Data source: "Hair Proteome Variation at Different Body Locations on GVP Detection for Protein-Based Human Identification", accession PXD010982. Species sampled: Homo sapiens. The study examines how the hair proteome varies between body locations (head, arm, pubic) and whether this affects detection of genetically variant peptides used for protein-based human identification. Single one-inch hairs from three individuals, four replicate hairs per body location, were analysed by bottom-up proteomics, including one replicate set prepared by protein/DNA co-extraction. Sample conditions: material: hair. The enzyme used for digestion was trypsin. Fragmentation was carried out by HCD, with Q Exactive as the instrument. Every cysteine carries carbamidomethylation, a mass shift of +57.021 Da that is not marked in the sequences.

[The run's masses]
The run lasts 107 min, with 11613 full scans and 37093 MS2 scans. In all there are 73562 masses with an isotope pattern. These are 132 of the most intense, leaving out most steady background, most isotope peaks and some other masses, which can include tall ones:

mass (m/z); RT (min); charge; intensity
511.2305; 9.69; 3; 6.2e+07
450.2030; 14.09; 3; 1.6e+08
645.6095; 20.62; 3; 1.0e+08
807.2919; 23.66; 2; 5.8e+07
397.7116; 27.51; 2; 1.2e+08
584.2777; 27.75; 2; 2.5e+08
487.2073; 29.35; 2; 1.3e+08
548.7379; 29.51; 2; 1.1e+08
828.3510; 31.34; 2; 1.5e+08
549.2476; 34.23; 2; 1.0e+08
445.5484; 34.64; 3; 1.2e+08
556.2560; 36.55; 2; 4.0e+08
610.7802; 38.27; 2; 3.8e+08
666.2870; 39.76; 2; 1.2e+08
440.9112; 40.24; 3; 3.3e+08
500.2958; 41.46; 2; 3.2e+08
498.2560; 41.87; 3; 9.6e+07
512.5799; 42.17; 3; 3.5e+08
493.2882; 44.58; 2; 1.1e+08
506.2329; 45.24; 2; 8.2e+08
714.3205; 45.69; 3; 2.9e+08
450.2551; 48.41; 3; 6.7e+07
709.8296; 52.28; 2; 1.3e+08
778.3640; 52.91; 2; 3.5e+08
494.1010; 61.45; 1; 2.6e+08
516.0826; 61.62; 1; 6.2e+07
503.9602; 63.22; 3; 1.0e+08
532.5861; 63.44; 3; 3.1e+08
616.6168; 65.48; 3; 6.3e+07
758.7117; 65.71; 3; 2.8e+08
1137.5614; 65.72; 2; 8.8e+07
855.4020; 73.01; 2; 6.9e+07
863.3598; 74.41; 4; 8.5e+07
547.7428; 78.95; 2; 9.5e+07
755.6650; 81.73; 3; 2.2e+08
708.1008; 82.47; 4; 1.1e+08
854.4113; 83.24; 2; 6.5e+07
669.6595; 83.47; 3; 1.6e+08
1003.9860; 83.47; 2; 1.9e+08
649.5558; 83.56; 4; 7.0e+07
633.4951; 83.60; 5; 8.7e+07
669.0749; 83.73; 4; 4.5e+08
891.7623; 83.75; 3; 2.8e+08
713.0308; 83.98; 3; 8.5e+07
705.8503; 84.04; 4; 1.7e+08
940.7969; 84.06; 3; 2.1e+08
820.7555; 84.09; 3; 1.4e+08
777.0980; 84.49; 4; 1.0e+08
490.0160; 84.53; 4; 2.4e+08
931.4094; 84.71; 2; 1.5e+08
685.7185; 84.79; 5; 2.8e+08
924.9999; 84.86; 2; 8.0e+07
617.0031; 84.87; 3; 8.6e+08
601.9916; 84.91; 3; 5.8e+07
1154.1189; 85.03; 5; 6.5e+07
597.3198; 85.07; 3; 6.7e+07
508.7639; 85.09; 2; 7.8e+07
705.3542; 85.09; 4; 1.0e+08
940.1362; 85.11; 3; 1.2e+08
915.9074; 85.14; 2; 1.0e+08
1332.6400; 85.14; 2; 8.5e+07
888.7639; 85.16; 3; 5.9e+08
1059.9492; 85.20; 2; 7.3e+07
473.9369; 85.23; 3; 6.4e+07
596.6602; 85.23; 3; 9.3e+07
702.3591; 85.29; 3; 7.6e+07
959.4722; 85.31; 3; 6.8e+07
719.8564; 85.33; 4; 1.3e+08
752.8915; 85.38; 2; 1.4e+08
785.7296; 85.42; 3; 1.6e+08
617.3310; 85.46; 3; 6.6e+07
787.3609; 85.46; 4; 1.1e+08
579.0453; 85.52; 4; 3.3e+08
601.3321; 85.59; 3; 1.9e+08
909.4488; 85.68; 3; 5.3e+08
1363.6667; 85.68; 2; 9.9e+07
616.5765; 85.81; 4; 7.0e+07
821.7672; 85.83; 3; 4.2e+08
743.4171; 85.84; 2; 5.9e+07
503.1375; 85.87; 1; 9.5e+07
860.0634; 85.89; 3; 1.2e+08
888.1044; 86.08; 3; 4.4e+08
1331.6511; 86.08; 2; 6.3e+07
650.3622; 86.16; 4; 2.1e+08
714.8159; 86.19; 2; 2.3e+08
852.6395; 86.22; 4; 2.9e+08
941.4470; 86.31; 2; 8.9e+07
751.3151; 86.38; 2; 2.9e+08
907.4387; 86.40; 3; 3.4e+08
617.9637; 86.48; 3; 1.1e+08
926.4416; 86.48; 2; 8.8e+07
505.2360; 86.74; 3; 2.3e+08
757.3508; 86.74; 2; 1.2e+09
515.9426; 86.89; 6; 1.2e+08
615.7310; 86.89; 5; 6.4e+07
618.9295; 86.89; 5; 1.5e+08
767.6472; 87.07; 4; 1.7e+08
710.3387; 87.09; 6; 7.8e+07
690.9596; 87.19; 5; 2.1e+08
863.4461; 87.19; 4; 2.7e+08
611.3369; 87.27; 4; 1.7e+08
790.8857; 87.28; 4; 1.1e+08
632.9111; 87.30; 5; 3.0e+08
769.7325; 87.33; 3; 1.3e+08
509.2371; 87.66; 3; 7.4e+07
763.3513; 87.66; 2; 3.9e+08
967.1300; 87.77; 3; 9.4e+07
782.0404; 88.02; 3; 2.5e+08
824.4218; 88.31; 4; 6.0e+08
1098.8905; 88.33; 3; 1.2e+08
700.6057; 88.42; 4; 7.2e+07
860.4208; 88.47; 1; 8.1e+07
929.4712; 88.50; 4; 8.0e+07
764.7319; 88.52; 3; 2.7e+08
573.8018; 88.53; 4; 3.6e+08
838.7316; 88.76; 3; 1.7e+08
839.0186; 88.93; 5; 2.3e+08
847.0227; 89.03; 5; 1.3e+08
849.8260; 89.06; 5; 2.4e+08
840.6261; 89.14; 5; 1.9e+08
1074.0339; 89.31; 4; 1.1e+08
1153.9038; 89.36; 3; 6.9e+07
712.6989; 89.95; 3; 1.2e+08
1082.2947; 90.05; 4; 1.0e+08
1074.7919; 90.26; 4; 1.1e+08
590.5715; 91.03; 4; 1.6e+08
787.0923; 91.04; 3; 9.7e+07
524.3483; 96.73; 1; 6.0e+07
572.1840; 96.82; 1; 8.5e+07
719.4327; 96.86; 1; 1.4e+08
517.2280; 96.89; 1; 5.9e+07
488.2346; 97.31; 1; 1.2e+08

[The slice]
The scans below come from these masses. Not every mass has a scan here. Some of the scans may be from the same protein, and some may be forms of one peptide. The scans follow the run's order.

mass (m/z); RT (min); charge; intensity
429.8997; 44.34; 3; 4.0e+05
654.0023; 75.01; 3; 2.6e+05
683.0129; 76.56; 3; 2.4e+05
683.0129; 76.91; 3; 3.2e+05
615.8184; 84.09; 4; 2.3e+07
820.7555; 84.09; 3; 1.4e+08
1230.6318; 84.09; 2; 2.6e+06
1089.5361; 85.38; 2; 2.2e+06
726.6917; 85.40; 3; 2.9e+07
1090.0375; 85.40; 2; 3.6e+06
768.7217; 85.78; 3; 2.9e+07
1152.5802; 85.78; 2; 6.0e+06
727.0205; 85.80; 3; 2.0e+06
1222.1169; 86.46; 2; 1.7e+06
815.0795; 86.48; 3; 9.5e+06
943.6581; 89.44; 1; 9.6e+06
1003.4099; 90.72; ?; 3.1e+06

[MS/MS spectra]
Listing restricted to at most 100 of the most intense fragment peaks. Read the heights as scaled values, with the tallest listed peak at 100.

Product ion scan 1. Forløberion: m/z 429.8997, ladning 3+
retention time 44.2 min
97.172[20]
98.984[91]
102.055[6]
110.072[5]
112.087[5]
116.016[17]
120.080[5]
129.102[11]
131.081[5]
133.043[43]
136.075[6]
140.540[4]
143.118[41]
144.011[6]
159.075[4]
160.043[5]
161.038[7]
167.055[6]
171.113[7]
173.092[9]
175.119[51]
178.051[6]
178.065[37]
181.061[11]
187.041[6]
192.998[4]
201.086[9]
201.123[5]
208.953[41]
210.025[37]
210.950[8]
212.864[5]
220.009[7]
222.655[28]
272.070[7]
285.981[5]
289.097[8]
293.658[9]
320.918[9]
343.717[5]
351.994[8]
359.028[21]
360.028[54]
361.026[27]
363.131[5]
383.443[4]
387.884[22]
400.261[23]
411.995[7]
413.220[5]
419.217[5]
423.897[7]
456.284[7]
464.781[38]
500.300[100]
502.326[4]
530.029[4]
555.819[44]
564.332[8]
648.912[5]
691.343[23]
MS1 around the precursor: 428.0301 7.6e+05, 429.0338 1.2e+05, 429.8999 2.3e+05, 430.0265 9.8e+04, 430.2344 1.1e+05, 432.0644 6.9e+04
Peak labels: 102.055 = imm E | 112.087 = imm R-NH3 | 133.043 = a1 | 175.119 = y1 | 222.655 = y3++ | 272.070 = b2-NH3 | 289.097 = b2 | 343.717 = y5++ | 400.261 = y6++ | 423.897 = precursor-H2O+++ | 464.781 = y7++ | 500.300 = y8++ | 555.819 = y9-NH3++ | 564.332 = y9++
Best match: CQAEIIELRR
Reliability: near certain, 99%
Protein: Keratin, type I cuticular Ha4 (KRT34, O76011) (or a close relative)

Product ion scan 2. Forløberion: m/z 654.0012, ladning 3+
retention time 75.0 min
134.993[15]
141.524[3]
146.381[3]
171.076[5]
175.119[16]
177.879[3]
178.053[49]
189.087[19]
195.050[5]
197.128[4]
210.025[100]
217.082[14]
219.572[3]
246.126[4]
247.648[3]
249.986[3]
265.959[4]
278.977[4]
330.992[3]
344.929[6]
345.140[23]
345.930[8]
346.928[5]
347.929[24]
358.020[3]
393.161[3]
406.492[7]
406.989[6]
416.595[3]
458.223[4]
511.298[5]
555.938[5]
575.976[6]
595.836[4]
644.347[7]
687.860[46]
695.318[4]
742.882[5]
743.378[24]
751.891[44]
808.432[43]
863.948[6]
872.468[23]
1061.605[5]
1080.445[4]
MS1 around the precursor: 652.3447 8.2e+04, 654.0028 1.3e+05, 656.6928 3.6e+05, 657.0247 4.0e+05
Peak labels: 175.119 = y1 | 189.087 = a2 | 217.082 = b2 | 345.140 = b3 | 458.223 = b4 | 644.347 = y10++ | 687.860 = y11++ | 742.882 = y12-H2O++ | 743.378 = y12-NH3++ | 751.891 = y12++ | 808.432 = y13++ | 863.948 = y14-NH3++ | 872.468 = y14++
Best match: SEQLQSCQAEIIELRR
Reliability: very likely, 90%
Protein: Keratin, type I cuticular Ha4 (KRT34, O76011) (or a close relative)

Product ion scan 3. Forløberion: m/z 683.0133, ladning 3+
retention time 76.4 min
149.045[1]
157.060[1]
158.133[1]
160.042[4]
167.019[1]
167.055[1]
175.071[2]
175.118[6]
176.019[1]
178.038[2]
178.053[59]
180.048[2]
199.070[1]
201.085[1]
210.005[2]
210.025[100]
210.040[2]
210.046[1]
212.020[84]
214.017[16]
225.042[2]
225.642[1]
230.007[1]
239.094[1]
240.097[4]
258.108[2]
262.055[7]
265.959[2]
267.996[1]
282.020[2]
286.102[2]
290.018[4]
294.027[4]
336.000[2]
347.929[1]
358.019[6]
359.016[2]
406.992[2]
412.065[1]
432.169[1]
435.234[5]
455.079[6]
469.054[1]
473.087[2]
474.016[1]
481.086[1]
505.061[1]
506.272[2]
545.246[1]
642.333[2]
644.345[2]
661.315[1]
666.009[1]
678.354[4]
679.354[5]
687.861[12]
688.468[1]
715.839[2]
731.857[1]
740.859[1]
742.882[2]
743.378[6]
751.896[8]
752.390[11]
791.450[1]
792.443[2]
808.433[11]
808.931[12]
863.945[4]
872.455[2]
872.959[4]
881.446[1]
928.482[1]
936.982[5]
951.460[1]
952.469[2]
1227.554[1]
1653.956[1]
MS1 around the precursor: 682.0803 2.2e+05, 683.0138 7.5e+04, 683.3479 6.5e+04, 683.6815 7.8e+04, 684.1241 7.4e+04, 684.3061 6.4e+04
Compared with scan 2, this peptide measures about 87.04 Da heavier. The peaks in common include scan 2's y1, y10++, y11++, y12++, y13++ and y14++. Moved by the same mass: scan 2's b3 to 432.169 (b4 here).
Peak labels: 157.060 = b2-H2O | 175.071 = b2 | 175.118 = y1 | 286.102 = b3-H2O | 432.169 = b4 | 644.345 = y10++ | 679.354 = y11-NH3++ | 687.861 = y11++ | 742.882 = y12-H2O++ | 743.378 = y12-NH3++ | 751.896 = y12++ | 808.433 = y13++ | 808.931 = y13++ iso1 | 863.945 = y14-NH3++ | 872.455 = y14++ | 872.959 = y14++ iso1 | 936.982 = y15++
Best match: SSEQLQSCQAEIIELRR
Reliability: very likely, 90%
Protein: Keratin, type I cuticular Ha4 (KRT34, O76011) (or a close relative)

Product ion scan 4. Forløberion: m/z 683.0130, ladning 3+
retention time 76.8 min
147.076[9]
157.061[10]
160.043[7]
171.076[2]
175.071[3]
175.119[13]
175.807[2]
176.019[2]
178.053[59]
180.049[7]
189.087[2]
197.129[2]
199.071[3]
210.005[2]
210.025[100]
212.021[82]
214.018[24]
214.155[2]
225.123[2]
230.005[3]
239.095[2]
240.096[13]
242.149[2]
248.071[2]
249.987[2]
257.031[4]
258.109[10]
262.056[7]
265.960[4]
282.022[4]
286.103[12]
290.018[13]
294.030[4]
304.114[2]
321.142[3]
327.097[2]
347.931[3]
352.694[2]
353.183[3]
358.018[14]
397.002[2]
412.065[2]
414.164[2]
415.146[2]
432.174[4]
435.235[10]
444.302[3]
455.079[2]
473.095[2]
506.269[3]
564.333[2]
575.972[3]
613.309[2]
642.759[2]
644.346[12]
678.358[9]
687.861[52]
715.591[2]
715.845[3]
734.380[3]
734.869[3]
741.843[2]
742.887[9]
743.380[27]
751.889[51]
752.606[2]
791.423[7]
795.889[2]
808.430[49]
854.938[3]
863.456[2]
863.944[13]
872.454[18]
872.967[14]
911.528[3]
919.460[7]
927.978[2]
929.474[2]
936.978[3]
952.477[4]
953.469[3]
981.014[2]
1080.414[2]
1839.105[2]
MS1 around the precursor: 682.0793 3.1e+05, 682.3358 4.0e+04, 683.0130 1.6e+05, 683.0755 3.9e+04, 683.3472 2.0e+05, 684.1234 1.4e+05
The same precursor as scan 3 and at about the same time. Shared peaks include scan 3's b2, b4, y1, y10++, y11++, y12++, y13++ and y14++.
Peak labels: 147.076 = a2 | 157.061 = b2-H2O | 175.071 = b2 | 175.119 = y1 | 286.103 = b3-H2O | 304.114 = b3 | 414.164 = b4-H2O | 415.146 = b4-NH3 | 432.174 = b4 | 444.302 = y3 | 564.333 = y9++ | 644.346 = y10++ | 687.861 = y11++ | 742.887 = y12-H2O++ | 743.380 = y12-NH3++ | 751.889 = y12++ | 808.430 = y13++ | 863.456 = y14-H2O++ | 863.944 = y14-NH3++ | 872.454 = y14++ | 911.528 = y7-NH3 | 927.978 = y15-H2O++
Best match: SSEQLQSCQAEIIELRR
Reliability: near certain, 99%
Protein: Keratin, type I cuticular Ha4 (KRT34, O76011) (or a close relative)

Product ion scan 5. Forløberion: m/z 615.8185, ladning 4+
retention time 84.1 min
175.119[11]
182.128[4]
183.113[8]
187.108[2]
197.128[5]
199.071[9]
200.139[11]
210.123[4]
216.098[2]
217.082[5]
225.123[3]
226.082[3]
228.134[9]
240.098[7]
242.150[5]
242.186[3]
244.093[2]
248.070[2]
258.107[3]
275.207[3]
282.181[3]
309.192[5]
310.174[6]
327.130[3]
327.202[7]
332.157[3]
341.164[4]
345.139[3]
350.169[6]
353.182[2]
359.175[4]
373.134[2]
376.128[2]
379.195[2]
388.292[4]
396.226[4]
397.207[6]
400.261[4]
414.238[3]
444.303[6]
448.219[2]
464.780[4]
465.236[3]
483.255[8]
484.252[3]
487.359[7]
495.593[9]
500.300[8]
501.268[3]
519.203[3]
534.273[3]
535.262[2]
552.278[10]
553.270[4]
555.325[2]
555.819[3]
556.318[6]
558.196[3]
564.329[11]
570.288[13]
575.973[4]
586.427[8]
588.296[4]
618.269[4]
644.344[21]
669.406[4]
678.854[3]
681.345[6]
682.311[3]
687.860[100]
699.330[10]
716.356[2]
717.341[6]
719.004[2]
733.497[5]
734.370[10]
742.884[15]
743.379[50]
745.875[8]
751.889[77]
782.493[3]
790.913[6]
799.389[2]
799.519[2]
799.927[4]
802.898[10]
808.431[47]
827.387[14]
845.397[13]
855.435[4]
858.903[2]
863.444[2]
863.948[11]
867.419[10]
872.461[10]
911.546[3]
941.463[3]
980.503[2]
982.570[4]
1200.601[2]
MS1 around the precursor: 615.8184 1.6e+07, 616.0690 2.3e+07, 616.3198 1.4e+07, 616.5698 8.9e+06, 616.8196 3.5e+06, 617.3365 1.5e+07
Compared with scan 3, this peptide measures about 413.23 Da heavier. The peaks in common include scan 3's y1, y10++, y11++, y12++, y13++ and y14++. Moved by the same mass: that scan's b2 to 588.296 (b6 here), b4 to 845.397 (b8 here).
Peak labels: 175.119 = y1 | 187.108 = internal VS | 199.071 = internal SE-H2O | 200.139 = a2 | 210.123 = b2-H2O | 216.098 = internal QS | 217.082 = internal SE | 228.134 = b2 | 240.098 = internal EQ-H2O | 242.150 = internal QL | 248.070 = internal SC | 258.107 = internal EQ | 309.192 = b3-H2O | 310.174 = b3-NH3 | 327.130 = internal SEQ-H2O | 327.202 = b3 | 345.139 = internal SEQ | 376.128 = internal QSC | 396.226 = b4-H2O | 397.207 = b4-NH3 | 400.261 = y6++ | 414.238 = b4 | 444.303 = y3 | 464.780 = y7++ | 483.255 = b5-H2O | 500.300 = y8++ | 501.268 = b5 | 555.325 = y9-H2O++ | 555.819 = y9-NH3++ | 556.318 = y4-NH3 | 564.329 = y9++ | 570.288 = b6-H2O | 588.296 = b6 | 644.344 = y10++ | 669.406 = y5-NH3 | 678.854 = y11-H2O++ | 687.860 = y11++ | 699.330 = b7-H2O | 717.341 = b7 | 742.884 = y12-H2O++ | 743.379 = y12-NH3++ | 751.889 = y12++ | 782.493 = y6-NH3 | 799.519 = y6 | 808.431 = y13++ | 827.387 = b8-H2O | 845.397 = b8 | 863.948 = y14-NH3++ | 872.461 = y14++ | 941.463 = b9-NH3 | 980.503 = y16++ | 982.570 = y8-NH3
Best match: QVVSSSEQLQSCQAEIIELRR
Reliability: near certain, 99%
Protein: Keratin, type I cuticular Ha4 (KRT34, O76011) (or a close relative)

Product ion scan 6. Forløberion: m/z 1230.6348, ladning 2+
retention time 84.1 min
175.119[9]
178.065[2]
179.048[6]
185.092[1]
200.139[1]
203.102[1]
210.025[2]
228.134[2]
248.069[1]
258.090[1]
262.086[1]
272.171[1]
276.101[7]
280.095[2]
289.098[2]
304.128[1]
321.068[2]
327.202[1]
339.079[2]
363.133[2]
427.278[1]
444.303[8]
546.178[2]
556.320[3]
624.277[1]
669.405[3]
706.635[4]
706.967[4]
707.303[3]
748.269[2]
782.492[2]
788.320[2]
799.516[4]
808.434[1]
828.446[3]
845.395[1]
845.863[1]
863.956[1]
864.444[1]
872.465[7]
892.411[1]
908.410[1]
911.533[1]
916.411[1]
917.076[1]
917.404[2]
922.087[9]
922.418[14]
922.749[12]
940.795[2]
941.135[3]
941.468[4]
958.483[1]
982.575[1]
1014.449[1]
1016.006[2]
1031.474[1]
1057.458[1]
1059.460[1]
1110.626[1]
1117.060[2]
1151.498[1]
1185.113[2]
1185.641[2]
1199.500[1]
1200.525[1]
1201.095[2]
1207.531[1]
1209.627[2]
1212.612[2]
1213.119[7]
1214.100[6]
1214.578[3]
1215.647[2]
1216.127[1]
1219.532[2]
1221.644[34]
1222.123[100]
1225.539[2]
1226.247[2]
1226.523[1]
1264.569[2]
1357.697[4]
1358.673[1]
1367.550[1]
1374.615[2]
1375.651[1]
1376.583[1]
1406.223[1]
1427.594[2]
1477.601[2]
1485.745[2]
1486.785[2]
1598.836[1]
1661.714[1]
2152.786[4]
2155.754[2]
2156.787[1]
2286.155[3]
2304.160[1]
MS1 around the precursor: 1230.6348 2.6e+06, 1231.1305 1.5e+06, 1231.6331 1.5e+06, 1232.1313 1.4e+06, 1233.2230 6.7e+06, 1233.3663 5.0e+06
The same neutral mass as scan 5, at another charge and at about the same time. The peaks in common include that scan's b2, b3, b8, y1, y3, y6, y13++ and y14++.
Peak labels: 175.119 = y1 | 200.139 = a2 | 228.134 = b2 | 248.069 = internal SC | 289.098 = internal CQ | 327.202 = b3 | 427.278 = y3-NH3 | 444.303 = y3 | 556.320 = y4-NH3 | 669.405 = y5-NH3 | 782.492 = y6-NH3 | 799.516 = y6 | 808.434 = y13++ | 845.395 = b8 | 863.956 = y14-NH3++ | 872.465 = y14++ | 911.533 = y7-NH3 | 941.468 = b9-NH3 | 958.483 = b9 | 982.575 = y8-NH3 | 1110.626 = y9-NH3 | 1117.060 = y19++ | 1221.644 = precursor-H2O++ | 1222.123 = precursor-NH3++ | 1357.697 = y11-NH3 | 1485.745 = y12-NH3 | 1598.836 = y13-NH3 | 1661.714 = b15 | 2286.155 = b20
Best match: QVVSSSEQLQSCQAEIIELRR
Reliability: very likely, 90%
Protein: Keratin, type I cuticular Ha4 (KRT34, O76011) (or a close relative)

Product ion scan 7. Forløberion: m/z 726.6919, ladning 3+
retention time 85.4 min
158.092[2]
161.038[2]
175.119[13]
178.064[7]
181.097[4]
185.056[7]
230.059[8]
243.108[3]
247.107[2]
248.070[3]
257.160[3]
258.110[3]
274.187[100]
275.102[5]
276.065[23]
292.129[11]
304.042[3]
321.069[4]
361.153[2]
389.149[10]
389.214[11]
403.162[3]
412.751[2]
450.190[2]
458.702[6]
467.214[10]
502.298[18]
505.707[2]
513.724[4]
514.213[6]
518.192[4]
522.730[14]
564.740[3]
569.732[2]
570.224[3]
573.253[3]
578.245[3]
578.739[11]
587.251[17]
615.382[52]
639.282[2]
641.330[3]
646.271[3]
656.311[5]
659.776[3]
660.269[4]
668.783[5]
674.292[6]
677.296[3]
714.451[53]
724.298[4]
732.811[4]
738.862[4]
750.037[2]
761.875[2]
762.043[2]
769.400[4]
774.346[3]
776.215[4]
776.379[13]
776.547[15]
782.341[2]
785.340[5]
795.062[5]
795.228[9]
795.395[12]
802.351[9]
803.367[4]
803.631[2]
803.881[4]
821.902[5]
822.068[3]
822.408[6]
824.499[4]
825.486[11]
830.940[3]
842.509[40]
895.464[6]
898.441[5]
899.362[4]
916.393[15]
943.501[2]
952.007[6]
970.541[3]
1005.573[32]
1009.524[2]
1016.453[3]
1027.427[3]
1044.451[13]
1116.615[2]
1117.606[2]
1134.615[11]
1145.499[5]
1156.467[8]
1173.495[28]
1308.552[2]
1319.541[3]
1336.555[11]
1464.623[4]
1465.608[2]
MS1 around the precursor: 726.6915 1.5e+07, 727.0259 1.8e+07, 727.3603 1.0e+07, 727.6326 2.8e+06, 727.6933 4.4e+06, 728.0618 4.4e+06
Peak labels: 158.092 = y1-NH3 | 175.119 = y1 | 243.108 = internal QN | 248.070 = a2 | 257.160 = y2-NH3 | 258.110 = internal QE | 274.187 = y2 | 276.065 = b2 | 292.129 = internal YQ | 361.153 = a3 | 389.149 = b3 | 389.214 = y3 | 412.751 = y7-H2O++ | 450.190 = b7-NH3++ | 458.702 = b7++ | 502.298 = y4 | 513.724 = b8-H2O++ | 514.213 = b8-NH3++ | 518.192 = b4 | 522.730 = b8++ | 578.245 = b9-H2O++ | 578.739 = b9-NH3++ | 587.251 = b9++ | 615.382 = y5 | 659.776 = b10-H2O++ | 660.269 = b10-NH3++ | 668.783 = b10++ | 674.292 = b5 | 714.451 = y6 | 724.298 = b11-NH3++ | 732.811 = b11++ | 782.341 = b12++ | 802.351 = b6 | 824.499 = y7-H2O | 825.486 = y7-NH3 | 830.940 = y13++ | 842.509 = y7 | 895.464 = y14++ | 899.362 = b7-NH3 | 916.393 = b7 | 952.007 = y15++ | 1005.573 = y8 | 1009.524 = y16++ | 1016.453 = a8 | 1027.427 = b8-NH3 | 1044.451 = b8 | 1134.615 = y9 | 1145.499 = a9 | 1156.467 = b9-NH3 | 1173.495 = b9 | 1319.541 = b10-NH3 | 1336.555 = b10 | 1464.623 = b11
Best match: CDLERQNQEYQVLLDVR
Reliability: near certain, 99%
Protein: Keratin, type I cuticular Ha4 (KRT34, O76011) (or a close relative)

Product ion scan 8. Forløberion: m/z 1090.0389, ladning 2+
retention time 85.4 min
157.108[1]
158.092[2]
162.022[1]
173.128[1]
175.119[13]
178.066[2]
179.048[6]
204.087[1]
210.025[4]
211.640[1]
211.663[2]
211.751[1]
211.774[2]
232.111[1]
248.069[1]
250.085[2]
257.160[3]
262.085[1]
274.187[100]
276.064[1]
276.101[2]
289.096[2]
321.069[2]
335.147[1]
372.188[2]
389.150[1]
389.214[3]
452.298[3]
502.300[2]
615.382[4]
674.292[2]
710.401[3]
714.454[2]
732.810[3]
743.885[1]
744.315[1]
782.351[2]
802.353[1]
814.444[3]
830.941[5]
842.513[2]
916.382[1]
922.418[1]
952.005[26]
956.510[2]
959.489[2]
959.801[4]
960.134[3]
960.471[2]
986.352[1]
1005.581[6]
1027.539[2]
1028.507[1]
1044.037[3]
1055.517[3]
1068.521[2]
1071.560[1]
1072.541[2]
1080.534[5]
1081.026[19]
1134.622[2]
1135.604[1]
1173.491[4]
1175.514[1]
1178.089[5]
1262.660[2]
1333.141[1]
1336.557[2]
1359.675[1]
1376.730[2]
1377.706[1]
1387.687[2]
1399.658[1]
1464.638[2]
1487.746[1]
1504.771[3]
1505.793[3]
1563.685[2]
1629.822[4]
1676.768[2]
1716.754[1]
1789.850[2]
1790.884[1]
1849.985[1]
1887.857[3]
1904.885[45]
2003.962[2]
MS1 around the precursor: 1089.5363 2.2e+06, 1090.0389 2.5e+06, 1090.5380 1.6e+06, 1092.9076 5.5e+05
Peak labels: 157.108 = y1-H2O | 158.092 = y1-NH3 | 175.119 = y1 | 248.069 = a2 | 257.160 = y2-NH3 | 274.187 = y2 | 276.064 = b2 | 372.188 = y3-NH3 | 389.150 = b3 | 389.214 = y3 | 502.300 = y4 | 615.382 = y5 | 674.292 = b5 | 714.454 = y6 | 732.810 = b11++ | 743.885 = y12-H2O++ | 782.351 = b12++ | 802.353 = b6 | 830.941 = y13++ | 842.513 = y7 | 916.382 = b7 | 952.005 = y15++ | 1005.581 = y8 | 1080.534 = precursor-H2O++ | 1081.026 = precursor-NH3++ | 1134.622 = y9 | 1173.491 = b9 | 1262.660 = y10 | 1336.557 = b10 | 1359.675 = y11-NH3 | 1376.730 = y11 | 1464.638 = b11 | 1487.746 = y12-NH3 | 1504.771 = y12 | 1563.685 = b12 | 1676.768 = b13 | 1789.850 = b14 | 1887.857 = b15-NH3 | 1904.885 = b15 | 2003.962 = b16
Best match: CDLERQNQEYQVLLDVR picked at isotope +1
Reliability: near certain, 99%
Protein: Keratin, type I cuticular Ha4 (KRT34, O76011) (or a close relative)

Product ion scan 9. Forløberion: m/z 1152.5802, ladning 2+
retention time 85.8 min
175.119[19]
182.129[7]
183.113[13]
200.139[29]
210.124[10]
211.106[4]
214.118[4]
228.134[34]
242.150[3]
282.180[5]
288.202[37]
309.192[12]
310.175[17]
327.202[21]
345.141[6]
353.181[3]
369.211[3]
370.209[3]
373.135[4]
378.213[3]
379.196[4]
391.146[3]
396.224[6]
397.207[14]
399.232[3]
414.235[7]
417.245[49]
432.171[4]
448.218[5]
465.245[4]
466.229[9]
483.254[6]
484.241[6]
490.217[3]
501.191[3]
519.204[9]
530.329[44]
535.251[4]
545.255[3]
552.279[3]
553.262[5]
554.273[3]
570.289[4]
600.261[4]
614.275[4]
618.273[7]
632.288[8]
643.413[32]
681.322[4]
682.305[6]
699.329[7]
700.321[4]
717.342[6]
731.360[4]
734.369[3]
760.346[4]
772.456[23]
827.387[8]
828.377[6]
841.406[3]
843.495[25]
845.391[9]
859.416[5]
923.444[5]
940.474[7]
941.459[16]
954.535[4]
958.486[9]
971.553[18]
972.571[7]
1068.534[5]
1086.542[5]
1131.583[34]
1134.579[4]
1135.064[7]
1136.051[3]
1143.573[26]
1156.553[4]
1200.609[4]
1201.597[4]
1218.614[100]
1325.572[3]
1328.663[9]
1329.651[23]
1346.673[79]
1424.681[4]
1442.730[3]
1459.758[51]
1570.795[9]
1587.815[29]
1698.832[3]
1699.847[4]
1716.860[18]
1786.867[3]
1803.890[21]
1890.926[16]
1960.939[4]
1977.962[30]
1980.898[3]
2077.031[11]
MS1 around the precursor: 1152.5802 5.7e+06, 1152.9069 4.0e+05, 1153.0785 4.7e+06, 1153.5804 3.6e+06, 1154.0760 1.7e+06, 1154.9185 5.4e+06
Against scan 5, this peptide measures about 156.10 Da lighter. Shared peaks include that scan's b2, b3, b4, b7 and y1. Shifted by that mass: scan 5's y3 to 288.202 (y2 here), y6 to 643.413 (y5 here).
Peak labels: 175.119 = y1 | 200.139 = a2 | 210.124 = b2-H2O | 211.106 = b2-NH3 | 228.134 = b2 | 242.150 = internal QL | 288.202 = y2 | 309.192 = b3-H2O | 310.175 = b3-NH3 | 327.202 = b3 | 345.141 = internal SEQ | 370.209 = internal QLQ | 391.146 = internal SSSE | 396.224 = b4-H2O | 397.207 = b4-NH3 | 399.232 = y3-H2O | 414.235 = b4 | 417.245 = y3 | 432.171 = internal SSEQ | 483.254 = b5-H2O | 484.241 = b5-NH3 | 530.329 = y4 | 570.289 = b6-H2O | 643.413 = y5 | 699.329 = b7-H2O | 700.321 = b7-NH3 | 717.342 = b7 | 772.456 = y6 | 827.387 = b8-H2O | 828.377 = b8-NH3 | 843.495 = y7 | 940.474 = b9-H2O | 941.459 = b9-NH3 | 958.486 = b9 | 971.553 = y8 | 1068.534 = b10-H2O | 1086.542 = b10 | 1131.583 = y9 | 1143.573 = precursor-H2O++ | 1156.553 = b11-NH3 | 1200.609 = y10-H2O | 1201.597 = y10-NH3 | 1218.614 = y10 | 1328.663 = y11-H2O | 1329.651 = y11-NH3 | 1346.673 = y11 | 1442.730 = y12-NH3 | 1459.758 = y12 | 1570.795 = y13-NH3 | 1587.815 = y13 | 1698.832 = y14-H2O | 1699.847 = y14-H2O iso1 | 1716.860 = y14 | 1786.867 = y15-NH3 | 1803.890 = y15 | 1890.926 = y16 | 1960.939 = y17-NH3 | 1977.962 = y17 | 2077.031 = y18
Best match: QVVSSSEQLQSCQAEIIELR
Reliability: near certain, 99%
Protein: Keratin, type I cuticular Ha4 (KRT34, O76011) (or a close relative)

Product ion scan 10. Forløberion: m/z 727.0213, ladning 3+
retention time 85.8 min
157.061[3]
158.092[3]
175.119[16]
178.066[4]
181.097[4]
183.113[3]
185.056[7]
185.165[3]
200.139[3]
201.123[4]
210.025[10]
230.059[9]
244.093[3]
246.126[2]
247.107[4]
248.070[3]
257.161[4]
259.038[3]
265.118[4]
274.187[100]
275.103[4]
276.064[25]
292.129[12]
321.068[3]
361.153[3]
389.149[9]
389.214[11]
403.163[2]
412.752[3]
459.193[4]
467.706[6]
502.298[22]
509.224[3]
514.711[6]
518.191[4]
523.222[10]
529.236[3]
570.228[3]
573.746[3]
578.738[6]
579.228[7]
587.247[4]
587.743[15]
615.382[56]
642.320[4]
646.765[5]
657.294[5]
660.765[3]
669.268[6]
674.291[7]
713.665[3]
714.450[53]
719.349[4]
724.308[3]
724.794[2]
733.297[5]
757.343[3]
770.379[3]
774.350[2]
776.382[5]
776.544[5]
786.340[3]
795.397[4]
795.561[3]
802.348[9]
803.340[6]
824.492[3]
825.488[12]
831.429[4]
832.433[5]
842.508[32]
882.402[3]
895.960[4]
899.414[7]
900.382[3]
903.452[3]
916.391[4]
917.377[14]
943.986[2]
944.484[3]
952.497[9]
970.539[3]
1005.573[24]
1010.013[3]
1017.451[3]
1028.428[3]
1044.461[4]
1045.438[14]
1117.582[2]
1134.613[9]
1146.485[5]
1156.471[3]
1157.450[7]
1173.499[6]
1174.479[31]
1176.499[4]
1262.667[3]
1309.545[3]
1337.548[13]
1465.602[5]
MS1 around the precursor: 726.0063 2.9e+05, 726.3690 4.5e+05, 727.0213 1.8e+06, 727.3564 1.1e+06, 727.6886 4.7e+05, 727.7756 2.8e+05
Relative to scan 7, this peptide measures about 0.99 Da heavier. Recurring here: scan 7's y2, y3, y4, y5, y6, y7, y8 and y9. Moved by the same mass, divided by the ion's charge: that scan's b7 to 917.377, b7++ to 459.193, b8 to 1045.438, b8++ to 523.222, b9 to 1174.479.
Peak labels: 158.092 = y1-NH3 | 175.119 = y1 | 244.093 = internal QN[Deamidated] | 248.070 = a2 | 257.161 = y2-NH3 | 274.187 = y2 | 276.064 = b2 | 292.129 = internal YQ | 361.153 = a3 | 389.149 = b3 | 389.214 = y3 | 412.752 = y7-H2O++ | 459.193 = b7++ | 502.298 = y4 | 514.711 = b8-NH3++ | 518.191 = b4 | 523.222 = b8++ | 529.236 = internal ERQN[Deamidated] | 578.738 = b9-H2O++ | 579.228 = b9-NH3++ | 587.743 = b9++ | 615.382 = y5 | 660.765 = b10-NH3++ | 669.268 = b10++ | 674.291 = b5 | 714.450 = y6 | 724.794 = b11-NH3++ | 733.297 = b11++ | 774.350 = a6 | 802.348 = b6 | 824.492 = y7-H2O | 825.488 = y7-NH3 | 831.429 = y13++ | 842.508 = y7 | 895.960 = y14++ | 917.377 = b7 | 943.986 = y15-NH3++ | 944.484 = y15-NH3++ iso1 | 952.497 = y15++ | 1005.573 = y8 | 1010.013 = y16++ | 1045.438 = b8 | 1117.582 = y9-NH3 | 1134.613 = y9 | 1146.485 = a9 | 1156.471 = b9-H2O | 1157.450 = b9-NH3 | 1174.479 = b9 | 1262.667 = y10 | 1309.545 = a10 | 1337.548 = b10 | 1465.602 = b11
Best match: CDLERQN[Deamidated]QEYQVLLDVR
Reliability: likely, 70%
Next best: CDLERQ[Deamidated]NQEYQVLLDVR (long shot, 25%)
Protein: Keratin, type I cuticular Ha4 (KRT34, O76011) (or a close relative)

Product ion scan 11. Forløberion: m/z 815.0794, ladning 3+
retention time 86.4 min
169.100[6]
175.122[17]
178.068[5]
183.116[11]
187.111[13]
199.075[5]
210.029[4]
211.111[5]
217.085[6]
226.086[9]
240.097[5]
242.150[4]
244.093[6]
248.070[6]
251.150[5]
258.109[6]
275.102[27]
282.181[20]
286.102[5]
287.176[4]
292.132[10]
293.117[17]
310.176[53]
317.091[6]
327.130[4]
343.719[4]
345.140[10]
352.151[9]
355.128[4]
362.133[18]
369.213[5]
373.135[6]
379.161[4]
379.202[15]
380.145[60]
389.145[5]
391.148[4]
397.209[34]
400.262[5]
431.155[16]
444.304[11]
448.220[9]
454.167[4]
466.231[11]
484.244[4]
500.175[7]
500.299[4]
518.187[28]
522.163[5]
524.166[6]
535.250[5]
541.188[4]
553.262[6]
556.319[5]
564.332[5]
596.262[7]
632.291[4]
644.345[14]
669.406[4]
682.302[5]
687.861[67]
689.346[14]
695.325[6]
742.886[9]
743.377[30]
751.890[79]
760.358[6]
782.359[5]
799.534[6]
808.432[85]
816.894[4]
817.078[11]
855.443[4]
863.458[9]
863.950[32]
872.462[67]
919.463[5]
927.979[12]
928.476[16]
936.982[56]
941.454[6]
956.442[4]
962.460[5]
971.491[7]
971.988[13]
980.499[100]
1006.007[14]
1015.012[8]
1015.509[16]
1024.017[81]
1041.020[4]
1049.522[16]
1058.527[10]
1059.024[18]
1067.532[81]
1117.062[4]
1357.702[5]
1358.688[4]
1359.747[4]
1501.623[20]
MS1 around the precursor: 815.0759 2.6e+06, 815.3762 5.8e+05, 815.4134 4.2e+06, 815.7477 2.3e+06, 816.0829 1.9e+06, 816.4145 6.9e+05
Against scan 5, the neutral mass is about 17.03 Da lighter. Recurring here: that scan's y8++, y9++, y10++, y11++, y12++, y13++, y14++ and y16++. Shifted by that mass: that scan's b3 to 310.176, b4 to 397.209, b5 to 484.244.
Peak labels: 240.097 = internal EQ-H2O | 242.150 = internal QL | 248.070 = internal SC | 258.109 = internal EQ | 282.181 = a3 | 287.176 = y4++ | 310.176 = b3 | 327.130 = internal SEQ-H2O | 343.719 = y5++ | 345.140 = internal SEQ | 369.213 = a4 | 379.202 = b4-H2O | 391.148 = internal SSSE | 397.209 = b4 | 400.262 = y6++ | 444.304 = y3 | 466.231 = b5-H2O | 484.244 = b5 | 500.299 = y8++ | 553.262 = b6-H2O | 556.319 = y4-NH3 | 564.332 = y9++ | 644.345 = y10++ | 669.406 = y5-NH3 | 682.302 = b7-H2O | 687.861 = y11++ | 742.886 = y12-H2O++ | 743.377 = y12-NH3++ | 751.890 = y12++ | 808.432 = y13++ | 863.458 = y14-H2O++ | 863.950 = y14-NH3++ | 872.462 = y14++ | 927.979 = y15-H2O++ | 928.476 = y15-NH3++ | 936.982 = y15++ | 941.454 = b9 | 971.491 = y16-H2O++ | 971.988 = y16-NH3++ | 980.499 = y16++ | 1015.012 = y17-H2O++ | 1015.509 = y17-NH3++ | 1024.017 = y17++ | 1058.527 = y18-H2O++ | 1059.024 = y18-NH3++ | 1067.532 = y18++ | 1117.062 = y19++ | 1357.702 = y11-NH3
Best match: [Gln->pyro-Glu]-QVVSSSEQLQSCQAEIIELRR
Reliability: near certain, 99%
Protein: Keratin, type I cuticular Ha4 (KRT34, O76011) (or a close relative)

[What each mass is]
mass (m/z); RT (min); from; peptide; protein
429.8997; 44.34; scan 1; CQAEIIELRR; KRT34 (or a close relative)
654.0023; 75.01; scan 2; SEQLQSCQAEIIELRR; KRT34 (or a close relative)
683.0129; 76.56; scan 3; SSEQLQSCQAEIIELRR; KRT34 (or a close relative)
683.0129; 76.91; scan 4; SSEQLQSCQAEIIELRR; KRT34 (or a close relative)
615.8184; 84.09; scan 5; QVVSSSEQLQSCQAEIIELRR; KRT34 (or a close relative)
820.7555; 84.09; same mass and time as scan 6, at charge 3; QVVSSSEQLQSCQAEIIELRR; KRT34 (or a close relative)
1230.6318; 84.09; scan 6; QVVSSSEQLQSCQAEIIELRR; KRT34 (or a close relative)
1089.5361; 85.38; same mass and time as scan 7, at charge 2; CDLERQNQEYQVLLDVR; KRT34 (or a close relative)
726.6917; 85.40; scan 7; CDLERQNQEYQVLLDVR; KRT34 (or a close relative)
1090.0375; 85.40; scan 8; CDLERQNQEYQVLLDVR picked at isotope +1; KRT34 (or a close relative)
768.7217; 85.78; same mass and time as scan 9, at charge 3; QVVSSSEQLQSCQAEIIELR; KRT34 (or a close relative)
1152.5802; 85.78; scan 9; QVVSSSEQLQSCQAEIIELR; KRT34 (or a close relative)
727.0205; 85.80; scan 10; CDLERQN[Deamidated]QEYQVLLDVR (site uncertain); KRT34 (or a close relative)
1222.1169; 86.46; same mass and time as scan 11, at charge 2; [Gln->pyro-Glu]-QVVSSSEQLQSCQAEIIELRR; KRT34 (or a close relative)
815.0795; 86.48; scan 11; [Gln->pyro-Glu]-QVVSSSEQLQSCQAEIIELRR; KRT34 (or a close relative)
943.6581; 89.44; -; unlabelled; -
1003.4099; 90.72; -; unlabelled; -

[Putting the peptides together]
- Scans 1, 2, 3, 4, 5, 6, 7, 8, 9, 10 and 11: 6 peptides of Keratin, type I cuticular Ha4 (KRT34, O76011). These scans cover residues 257-277 and 330-346 of its 394 residues. 5 of the peptides could also come from a close relative.